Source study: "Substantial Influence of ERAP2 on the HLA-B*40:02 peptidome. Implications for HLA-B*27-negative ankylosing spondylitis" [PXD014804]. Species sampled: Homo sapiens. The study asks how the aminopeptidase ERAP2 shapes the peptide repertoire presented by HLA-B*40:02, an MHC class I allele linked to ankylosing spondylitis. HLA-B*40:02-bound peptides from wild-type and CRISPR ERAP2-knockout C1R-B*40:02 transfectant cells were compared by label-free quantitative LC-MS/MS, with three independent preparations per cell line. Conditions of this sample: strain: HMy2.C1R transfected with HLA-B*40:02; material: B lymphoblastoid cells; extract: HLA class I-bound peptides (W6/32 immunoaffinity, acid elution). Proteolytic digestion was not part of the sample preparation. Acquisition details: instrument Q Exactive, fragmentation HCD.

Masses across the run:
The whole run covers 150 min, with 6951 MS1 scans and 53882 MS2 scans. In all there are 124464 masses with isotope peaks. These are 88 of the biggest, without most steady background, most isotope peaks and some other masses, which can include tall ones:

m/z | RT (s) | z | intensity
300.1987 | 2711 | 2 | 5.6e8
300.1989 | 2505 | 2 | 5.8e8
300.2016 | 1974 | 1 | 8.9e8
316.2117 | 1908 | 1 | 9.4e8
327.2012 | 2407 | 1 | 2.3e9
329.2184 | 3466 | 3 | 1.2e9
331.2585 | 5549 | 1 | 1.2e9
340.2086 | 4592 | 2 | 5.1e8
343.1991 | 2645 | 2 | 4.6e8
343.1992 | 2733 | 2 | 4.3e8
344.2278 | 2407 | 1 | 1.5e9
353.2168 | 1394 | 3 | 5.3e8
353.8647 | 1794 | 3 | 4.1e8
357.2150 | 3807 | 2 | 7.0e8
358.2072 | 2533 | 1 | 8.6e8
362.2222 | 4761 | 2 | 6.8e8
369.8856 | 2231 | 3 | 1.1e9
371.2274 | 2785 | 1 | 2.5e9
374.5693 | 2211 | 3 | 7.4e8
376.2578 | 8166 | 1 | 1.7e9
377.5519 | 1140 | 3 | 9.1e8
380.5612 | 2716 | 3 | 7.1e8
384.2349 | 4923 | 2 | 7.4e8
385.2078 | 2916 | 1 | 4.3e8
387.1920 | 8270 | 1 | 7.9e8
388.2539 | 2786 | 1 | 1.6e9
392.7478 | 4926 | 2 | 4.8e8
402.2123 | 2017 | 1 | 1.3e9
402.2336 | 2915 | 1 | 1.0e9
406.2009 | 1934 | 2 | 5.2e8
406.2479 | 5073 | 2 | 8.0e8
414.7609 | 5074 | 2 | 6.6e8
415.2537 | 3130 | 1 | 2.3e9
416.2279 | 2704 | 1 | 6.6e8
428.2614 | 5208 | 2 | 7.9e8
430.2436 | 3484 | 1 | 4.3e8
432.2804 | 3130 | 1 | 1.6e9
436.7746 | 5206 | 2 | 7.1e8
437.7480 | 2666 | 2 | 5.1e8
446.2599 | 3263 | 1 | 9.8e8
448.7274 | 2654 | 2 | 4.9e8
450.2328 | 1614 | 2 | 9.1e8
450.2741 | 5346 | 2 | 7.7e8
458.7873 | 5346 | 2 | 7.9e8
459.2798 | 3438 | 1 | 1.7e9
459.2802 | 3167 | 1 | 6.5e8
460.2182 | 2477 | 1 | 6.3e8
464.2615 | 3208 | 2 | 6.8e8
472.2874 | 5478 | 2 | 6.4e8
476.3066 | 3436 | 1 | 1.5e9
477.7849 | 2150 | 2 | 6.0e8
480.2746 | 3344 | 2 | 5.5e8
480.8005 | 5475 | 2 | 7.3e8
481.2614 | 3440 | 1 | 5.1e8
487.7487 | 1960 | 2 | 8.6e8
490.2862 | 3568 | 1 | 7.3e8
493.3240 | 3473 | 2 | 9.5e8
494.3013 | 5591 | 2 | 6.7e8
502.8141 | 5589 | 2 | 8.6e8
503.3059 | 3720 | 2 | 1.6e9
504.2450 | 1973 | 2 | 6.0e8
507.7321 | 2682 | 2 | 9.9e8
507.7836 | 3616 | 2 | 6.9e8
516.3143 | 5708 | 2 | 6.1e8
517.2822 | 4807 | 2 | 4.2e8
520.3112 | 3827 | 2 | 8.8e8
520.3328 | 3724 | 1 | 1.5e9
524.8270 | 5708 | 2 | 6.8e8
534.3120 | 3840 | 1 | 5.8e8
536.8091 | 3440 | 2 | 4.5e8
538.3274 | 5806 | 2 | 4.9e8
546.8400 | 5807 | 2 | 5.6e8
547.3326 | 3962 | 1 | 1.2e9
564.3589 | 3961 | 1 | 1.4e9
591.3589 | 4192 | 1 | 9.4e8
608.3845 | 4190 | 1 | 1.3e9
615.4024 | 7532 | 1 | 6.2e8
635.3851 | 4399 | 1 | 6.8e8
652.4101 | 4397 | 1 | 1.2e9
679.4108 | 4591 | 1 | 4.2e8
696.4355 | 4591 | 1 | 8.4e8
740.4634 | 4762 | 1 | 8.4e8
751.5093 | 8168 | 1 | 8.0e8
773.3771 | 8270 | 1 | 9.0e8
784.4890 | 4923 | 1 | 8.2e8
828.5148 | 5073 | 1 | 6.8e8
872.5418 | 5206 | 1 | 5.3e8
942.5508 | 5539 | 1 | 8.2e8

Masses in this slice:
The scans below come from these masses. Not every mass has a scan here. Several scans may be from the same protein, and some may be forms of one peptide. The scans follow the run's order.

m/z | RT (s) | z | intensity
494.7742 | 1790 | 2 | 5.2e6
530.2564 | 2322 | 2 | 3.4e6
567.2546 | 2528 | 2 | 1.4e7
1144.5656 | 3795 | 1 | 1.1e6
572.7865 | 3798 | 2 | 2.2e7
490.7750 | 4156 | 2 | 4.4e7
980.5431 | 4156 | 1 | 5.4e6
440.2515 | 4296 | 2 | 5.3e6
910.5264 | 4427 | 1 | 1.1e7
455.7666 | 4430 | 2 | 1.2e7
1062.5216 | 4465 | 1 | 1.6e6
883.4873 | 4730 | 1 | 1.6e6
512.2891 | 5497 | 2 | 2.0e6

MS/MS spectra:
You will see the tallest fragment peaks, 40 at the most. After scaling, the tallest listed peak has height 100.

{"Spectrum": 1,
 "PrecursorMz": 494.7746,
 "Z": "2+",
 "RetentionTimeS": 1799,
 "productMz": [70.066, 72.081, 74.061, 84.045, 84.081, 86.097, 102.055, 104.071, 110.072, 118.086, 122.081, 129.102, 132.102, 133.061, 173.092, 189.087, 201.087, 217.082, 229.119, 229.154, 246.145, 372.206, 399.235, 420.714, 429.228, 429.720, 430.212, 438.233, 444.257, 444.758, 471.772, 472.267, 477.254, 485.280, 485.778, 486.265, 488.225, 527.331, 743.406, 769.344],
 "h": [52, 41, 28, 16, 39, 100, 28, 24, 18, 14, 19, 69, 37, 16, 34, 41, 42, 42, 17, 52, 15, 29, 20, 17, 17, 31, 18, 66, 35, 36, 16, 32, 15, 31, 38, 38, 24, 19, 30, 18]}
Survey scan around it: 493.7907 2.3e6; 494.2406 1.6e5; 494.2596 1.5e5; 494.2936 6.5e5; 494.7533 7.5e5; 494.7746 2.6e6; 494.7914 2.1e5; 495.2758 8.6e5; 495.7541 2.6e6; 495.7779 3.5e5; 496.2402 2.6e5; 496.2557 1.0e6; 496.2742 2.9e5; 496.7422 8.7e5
Fragment assignments:
- 74.061: imm T
- 84.045: imm E-18
- 84.081: imm K-17
- 86.097: imm L/I
- 102.055: imm E
- 132.102: y1
- 229.119: y2-17
- 246.145: y2
- 372.206: b6^2+
- 399.235: b3
- 420.714: b7-17^2+
- 429.228: b7^2+
- 486.265: p-17^2+
- 527.331: b4
- 743.406: b6
Candidates:
- RELKTDNL (confidence 90%)
From: Polypyrimidine tract-binding protein 3 (PTBP3, O95758)

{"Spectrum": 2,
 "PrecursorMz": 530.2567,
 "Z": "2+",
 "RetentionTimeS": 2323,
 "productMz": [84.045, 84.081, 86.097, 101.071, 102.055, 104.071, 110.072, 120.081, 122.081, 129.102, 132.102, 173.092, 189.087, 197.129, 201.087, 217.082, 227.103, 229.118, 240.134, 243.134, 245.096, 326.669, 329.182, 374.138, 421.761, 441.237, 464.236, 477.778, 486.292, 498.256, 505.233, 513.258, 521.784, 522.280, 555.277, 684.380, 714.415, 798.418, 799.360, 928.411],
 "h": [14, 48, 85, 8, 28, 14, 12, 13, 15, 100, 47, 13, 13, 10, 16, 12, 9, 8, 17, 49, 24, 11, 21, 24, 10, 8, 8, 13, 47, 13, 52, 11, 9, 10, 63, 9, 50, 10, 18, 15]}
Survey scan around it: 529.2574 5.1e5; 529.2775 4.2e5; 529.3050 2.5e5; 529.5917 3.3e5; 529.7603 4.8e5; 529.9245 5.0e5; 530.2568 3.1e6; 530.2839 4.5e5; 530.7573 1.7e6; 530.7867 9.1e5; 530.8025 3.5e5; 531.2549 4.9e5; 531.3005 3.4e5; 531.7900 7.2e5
Fragment assignments:
- 84.045: imm E-18
- 84.081: imm K-17
- 86.097: imm L/I
- 102.055: imm E
- 132.102: y1
- 240.134: b2-18
- 243.134: y2-18
- 326.669: b6^2+
- 329.182: b3
- 374.138: int. EPM(+15.99)
- 441.237: y4-64
- 498.256: p-64^2+
- 505.233: y4
- 555.277: b5
- 799.360: b7
- 928.411: b8
Candidates:
- KEAPEPM(+15.99)EL (confidence 99%)
From: Signal transducer and activator of transcription 1-alpha/beta (STAT1, P42224)

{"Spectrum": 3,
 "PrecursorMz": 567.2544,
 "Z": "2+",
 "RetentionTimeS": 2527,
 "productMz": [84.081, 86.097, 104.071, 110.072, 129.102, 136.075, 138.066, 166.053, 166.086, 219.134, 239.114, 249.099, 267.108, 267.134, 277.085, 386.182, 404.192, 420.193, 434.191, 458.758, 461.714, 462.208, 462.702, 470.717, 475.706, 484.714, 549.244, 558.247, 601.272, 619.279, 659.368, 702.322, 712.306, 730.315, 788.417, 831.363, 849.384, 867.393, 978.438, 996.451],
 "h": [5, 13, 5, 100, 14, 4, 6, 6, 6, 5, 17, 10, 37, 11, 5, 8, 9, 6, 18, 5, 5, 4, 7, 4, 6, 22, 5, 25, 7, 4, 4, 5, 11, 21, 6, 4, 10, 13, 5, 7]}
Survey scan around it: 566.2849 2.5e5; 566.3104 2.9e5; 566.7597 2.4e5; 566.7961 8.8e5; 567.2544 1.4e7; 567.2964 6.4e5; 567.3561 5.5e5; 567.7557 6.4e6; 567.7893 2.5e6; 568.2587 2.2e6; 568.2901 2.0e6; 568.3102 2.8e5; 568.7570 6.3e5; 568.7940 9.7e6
Fragment assignments:
- 110.072: imm H
- 166.086: y1
- 239.114: a2
- 249.099: b2-18
- 267.108: b2
- 267.134: y2
- 386.182: y3-18
- 404.192: y3
- 434.191: b7^2+
- 475.706: b8-18^2+
- 484.714: b8^2+
- 558.247: p-18^2+
- 601.272: y5-18
- 619.279: y5
- 702.322: a6
- 712.306: b6-18
- 730.315: b6
- 849.384: y7-18
- 867.393: y7
- 978.438: y8-18
Candidates:
- HETFSQHTF (confidence 99%)
From: Hippocampus abundant transcript-like protein 1 (MFSD14B, Q5SR56) (or a close relative)

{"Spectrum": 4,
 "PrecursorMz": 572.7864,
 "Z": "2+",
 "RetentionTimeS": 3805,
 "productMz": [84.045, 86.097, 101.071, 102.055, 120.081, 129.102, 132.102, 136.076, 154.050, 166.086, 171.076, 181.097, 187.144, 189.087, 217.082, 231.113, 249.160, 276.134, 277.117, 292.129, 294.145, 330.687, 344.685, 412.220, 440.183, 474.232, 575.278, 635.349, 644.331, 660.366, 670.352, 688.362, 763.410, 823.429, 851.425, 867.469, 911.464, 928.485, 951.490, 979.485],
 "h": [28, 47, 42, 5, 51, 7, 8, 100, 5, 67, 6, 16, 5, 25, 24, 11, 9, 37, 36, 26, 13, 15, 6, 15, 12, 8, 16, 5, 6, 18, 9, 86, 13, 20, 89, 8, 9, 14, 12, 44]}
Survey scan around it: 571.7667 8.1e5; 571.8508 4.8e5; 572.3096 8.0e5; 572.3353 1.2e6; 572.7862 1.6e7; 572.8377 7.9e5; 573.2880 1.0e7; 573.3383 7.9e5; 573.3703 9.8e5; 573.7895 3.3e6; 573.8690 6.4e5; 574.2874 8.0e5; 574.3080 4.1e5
Fragment assignments:
- 84.045: imm E-18
- 86.097: imm L/I
- 101.071: imm Q
- 102.055: imm E
- 120.081: imm F
- 136.076: imm Y
- 166.086: y1
- 189.087: a2
- 217.082: b2
- 276.134: y2-18
- 277.117: y2-17
- 292.129: int. YQ
- 294.145: y2
- 344.685: b6^2+
- 440.183: y3-17
- 474.232: b4
- 575.278: b5
- 660.366: a6
- 670.352: b6-18
- 688.362: b6
- 823.429: a7
- 851.425: b7
- 911.464: y7-17
- 928.485: y7
- 951.490: a8
- 979.485: b8
Candidates:
- SETRTIYQF (confidence 99%)
From: Tyrosine-protein phosphatase non-receptor type 22 (PTPN22, Q9Y2R2)

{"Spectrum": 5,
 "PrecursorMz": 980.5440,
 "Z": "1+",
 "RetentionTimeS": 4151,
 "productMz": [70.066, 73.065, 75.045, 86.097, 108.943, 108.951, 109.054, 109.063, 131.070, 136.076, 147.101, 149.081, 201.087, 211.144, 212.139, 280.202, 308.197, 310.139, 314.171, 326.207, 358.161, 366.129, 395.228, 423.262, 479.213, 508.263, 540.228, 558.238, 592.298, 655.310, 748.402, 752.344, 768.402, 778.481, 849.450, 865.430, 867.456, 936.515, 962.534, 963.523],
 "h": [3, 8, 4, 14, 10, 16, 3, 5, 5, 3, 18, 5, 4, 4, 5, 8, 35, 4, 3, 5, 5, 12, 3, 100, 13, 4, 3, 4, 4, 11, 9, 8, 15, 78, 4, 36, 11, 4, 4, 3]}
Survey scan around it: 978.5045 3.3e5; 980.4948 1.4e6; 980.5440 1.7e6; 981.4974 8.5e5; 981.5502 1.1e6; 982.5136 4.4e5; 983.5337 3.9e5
Fragment assignments:
- 86.097: imm L/I
- 136.076: imm Y
- 366.129: b3
- 479.213: b4
- 592.298: b5
- 748.402: b6
- 778.481: y6
- 849.450: b7
- 962.534: p-18
- 963.523: p-17
Candidates:
- SDYIIRTL (confidence 99%)
From: Tyrosine-protein phosphatase non-receptor type 22 (PTPN22, Q9Y2R2)
Apparently also in the isolation window: AEIEDPPIP (1+, m/z 980.49): b2 201.087, b3 314.171, y3 326.207, y4 423.262, b5 558.238, b7 752.344, b8 865.430

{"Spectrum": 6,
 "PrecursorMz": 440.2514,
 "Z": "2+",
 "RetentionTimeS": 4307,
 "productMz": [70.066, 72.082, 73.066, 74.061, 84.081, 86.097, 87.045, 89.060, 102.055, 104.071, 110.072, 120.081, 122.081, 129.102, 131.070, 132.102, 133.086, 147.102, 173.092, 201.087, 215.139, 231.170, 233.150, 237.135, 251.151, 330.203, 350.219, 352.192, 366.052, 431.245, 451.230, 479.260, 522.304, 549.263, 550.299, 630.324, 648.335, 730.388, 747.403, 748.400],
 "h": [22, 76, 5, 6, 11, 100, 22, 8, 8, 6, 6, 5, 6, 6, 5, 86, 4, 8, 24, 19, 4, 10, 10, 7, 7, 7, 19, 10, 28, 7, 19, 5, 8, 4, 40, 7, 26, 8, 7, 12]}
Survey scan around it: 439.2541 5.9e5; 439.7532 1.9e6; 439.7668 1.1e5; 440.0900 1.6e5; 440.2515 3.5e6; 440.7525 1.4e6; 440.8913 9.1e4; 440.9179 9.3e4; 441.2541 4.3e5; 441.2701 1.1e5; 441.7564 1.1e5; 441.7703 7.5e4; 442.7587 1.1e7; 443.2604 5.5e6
Fragment assignments:
- 70.066: imm P
- 72.082: imm V
- 74.061: imm T
- 86.097: imm L/I
- 102.055: imm E
- 110.072: imm H
- 132.102: y1
- 173.092: a2
- 201.087: b2
- 215.139: y2-18
- 233.150: y2
- 237.135: int. HV
- 251.151: int. IH
- 330.203: y3
- 350.219: int. IHV
- 431.245: p-18^2+
- 451.230: b4
- 479.260: int. EIHV
- 522.304: a5
- 550.299: b5
- 730.388: b7-18
- 748.400: b7
Candidates:
- AEIHVPTL (confidence 99%)
From: StAR-related lipid transfer protein 13 (STARD13, Q9Y3M8)

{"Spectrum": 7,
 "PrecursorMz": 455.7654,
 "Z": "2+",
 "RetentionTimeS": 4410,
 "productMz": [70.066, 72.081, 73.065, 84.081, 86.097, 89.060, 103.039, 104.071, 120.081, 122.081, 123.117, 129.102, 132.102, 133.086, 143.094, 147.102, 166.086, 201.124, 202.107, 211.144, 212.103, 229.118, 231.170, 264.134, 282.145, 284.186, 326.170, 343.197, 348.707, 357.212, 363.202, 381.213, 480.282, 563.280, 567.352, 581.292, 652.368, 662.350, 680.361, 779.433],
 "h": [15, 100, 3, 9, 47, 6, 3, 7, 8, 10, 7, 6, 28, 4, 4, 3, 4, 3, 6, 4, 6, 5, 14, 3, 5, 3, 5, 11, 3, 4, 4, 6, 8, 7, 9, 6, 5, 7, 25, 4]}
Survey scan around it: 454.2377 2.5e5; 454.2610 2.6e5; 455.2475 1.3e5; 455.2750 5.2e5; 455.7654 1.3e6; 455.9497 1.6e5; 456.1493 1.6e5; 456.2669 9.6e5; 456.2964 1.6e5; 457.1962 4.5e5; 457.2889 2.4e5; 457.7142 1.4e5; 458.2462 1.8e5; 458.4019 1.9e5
Fragment assignments:
- 70.066: imm P
- 72.081: imm V
- 86.097: imm L/I
- 132.102: y1
- 201.124: a2
- 229.118: b2
- 231.170: y2
- 282.145: b3-18
- 381.213: int. PPSV
- 480.282: int. PPSVV
- 563.280: b6-18
- 581.292: b6
- 652.368: a7
- 662.350: b7-18
- 680.361: b7
- 779.433: b8
Candidates:
- VEAPPSVVL (confidence 99%)
From: StAR-related lipid transfer protein 13 (STARD13, Q9Y3M8)

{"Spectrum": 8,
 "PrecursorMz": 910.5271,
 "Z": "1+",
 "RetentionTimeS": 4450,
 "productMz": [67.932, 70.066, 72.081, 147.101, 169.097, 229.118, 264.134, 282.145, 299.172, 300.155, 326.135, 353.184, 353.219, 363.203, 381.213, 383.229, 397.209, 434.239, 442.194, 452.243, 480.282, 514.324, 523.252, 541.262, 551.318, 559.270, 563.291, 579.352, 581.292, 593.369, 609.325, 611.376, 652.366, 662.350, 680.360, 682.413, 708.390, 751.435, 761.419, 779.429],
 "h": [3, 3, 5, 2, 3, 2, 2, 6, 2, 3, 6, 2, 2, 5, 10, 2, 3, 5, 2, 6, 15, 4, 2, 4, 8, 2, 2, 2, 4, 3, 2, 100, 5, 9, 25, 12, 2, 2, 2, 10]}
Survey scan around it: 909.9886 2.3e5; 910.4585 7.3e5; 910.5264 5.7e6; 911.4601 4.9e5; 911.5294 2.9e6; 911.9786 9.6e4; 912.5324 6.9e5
The same neutral mass as scan 7, at another charge. Shared peaks include scan 7's b2, b6, b7 and b8.
Fragment assignments:
- 70.066: imm P
- 72.081: imm V
- 169.097: int. AP
- 229.118: b2
- 264.134: int. PPS-18
- 282.145: int. PPS
- 300.155: b3
- 353.184: int. APPS
- 381.213: int. PPSV
- 383.229: int. PSVV
- 397.209: b4
- 480.282: int. PPSVV
- 514.324: y5
- 581.292: b6
- 593.369: y6-18
- 611.376: y6
- 652.366: a7
- 662.350: b7-18
- 680.360: b7
- 682.413: y7
- 751.435: a8
- 761.419: b8-18
- 779.429: b8
Candidates:
- VEAPPSVVL (confidence 99%)
From: StAR-related lipid transfer protein 13 (STARD13, Q9Y3M8)

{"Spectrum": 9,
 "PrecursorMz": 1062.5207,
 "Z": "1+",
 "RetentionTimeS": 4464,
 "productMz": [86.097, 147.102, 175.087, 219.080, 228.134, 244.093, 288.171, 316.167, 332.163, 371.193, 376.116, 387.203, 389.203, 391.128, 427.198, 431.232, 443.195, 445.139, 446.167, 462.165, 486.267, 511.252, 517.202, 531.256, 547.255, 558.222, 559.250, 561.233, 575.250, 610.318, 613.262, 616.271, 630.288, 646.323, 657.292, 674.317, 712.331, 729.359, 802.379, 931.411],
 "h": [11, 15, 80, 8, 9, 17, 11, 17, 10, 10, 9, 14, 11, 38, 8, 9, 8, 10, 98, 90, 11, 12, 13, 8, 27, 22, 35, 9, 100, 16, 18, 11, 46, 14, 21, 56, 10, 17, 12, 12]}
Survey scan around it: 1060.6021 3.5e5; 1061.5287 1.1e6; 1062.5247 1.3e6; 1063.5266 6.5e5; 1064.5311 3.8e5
Fragment assignments:
- 86.097: imm L/I
- 219.080: int. M(+15.99)A
- 228.134: int. VQ
- 244.093: b2
- 332.163: int. M(+15.99)AL
- 371.193: y3-18
- 389.203: y3
- 391.128: b3
- 431.232: int. M(+15.99)ALV
- 445.139: b4-17
- 462.165: b4
- 511.252: b5-64
- 547.255: a5
- 558.222: b5-17
- 575.250: b5
- 610.318: b6-64
- 646.323: a6
- 657.292: b6-17
- 674.317: b6
- 802.379: b7
- 931.411: b8
Candidates:
- NEM(+15.99)ALVQEL (confidence 90%)
From: Antizyme inhibitor 1 (AZIN1, O14977)

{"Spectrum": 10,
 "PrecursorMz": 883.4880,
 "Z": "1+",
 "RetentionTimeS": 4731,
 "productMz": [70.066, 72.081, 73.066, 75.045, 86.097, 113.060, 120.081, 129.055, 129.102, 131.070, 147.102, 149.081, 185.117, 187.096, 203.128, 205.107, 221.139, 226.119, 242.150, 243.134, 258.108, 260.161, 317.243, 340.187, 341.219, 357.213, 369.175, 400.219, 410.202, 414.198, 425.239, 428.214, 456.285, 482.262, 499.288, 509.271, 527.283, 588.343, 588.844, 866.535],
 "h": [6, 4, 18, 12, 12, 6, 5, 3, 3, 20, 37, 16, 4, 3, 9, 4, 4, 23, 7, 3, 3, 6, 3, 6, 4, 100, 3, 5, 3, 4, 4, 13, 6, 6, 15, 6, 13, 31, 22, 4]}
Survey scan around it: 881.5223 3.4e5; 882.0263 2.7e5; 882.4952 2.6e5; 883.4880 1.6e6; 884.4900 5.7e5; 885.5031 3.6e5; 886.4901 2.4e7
Fragment assignments:
- 70.066: imm P
- 72.081: imm V
- 86.097: imm L/I
- 242.150: y2-18
- 258.108: b3
- 260.161: y2
- 341.219: int. AGLV
- 357.213: y3
- 400.219: a5
- 410.202: b5-18
- 428.214: b5
- 456.285: y4
- 499.288: a6
- 509.271: b6-18
- 527.283: b6
Candidates:
- GEAGLVPQL (confidence 99%)
From: tRNA (34-2'-O)-methyltransferase regulator WDR6 (WDR6, Q9NNW5)

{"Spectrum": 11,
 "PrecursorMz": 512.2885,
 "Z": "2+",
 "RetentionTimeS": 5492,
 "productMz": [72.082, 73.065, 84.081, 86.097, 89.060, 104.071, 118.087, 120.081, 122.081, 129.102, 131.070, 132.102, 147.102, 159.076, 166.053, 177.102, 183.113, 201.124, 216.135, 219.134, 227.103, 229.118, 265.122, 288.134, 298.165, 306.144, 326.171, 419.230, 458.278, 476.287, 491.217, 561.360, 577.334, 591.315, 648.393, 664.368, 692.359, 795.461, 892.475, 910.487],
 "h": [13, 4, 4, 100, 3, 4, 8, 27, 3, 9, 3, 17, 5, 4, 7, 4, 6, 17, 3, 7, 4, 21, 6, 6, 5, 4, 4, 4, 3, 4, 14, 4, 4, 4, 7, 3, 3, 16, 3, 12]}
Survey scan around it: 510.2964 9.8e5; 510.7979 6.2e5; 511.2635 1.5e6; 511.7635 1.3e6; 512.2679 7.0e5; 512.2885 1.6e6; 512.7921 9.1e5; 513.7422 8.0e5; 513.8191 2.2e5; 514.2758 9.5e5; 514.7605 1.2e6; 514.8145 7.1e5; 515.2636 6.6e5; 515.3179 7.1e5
Fragment assignments:
- 84.081: imm K-17
- 86.097: imm L/I
- 120.081: imm F
- 132.102: y1
- 201.124: a2
- 216.135: int. SK
- 219.134: y2
- 229.118: b2
- 476.287: int. FSKL
- 561.360: y5
- 591.315: b5
- 648.393: y6
- 795.461: y7
- 892.475: b8
- 910.487: y8
Candidates:
- IDFSKLTSL (confidence 99%)
From: Polypyrimidine tract-binding protein 3 (PTBP3, O95758) (or a close relative)

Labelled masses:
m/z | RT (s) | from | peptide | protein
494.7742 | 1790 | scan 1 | RELKTDNL | PTBP3
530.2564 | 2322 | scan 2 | KEAPEPM(+15.99)EL | STAT1
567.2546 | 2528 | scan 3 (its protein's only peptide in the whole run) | HETFSQHTF | MFSD14B (or a close relative) (rests on one peptide)
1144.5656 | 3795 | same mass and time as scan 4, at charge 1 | SETRTIYQF | PTPN22
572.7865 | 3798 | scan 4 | SETRTIYQF | PTPN22
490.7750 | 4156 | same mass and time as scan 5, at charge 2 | SDYIIRTL | PTPN22
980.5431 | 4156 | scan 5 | SDYIIRTL | PTPN22
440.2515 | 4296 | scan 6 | AEIHVPTL | STARD13
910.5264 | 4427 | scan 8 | VEAPPSVVL | STARD13
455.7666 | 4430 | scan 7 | VEAPPSVVL | STARD13
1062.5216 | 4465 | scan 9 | NEM(+15.99)ALVQEL | AZIN1
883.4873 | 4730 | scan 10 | GEAGLVPQL | WDR6
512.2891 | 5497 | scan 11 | IDFSKLTSL | PTBP3 (or a close relative)

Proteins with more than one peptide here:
- Scans 1 and 11: 2 peptides of Polypyrimidine tract-binding protein 3 (PTBP3, O95758). These scans cover residues 134-141 and 253-261 of its 552 residues. 1 of the peptides could also come from a close relative.
- Scans 4 and 5: 2 peptides of Tyrosine-protein phosphatase non-receptor type 22 (PTPN22, Q9Y2R2). These scans cover residues 167-174 and 180-188 of its 807 residues.
- Scans 6, 7 and 8: 2 peptides of StAR-related lipid transfer protein 13 (STARD13, Q9Y3M8). These scans cover residues 885-892 and 959-967 of its 1113 residues.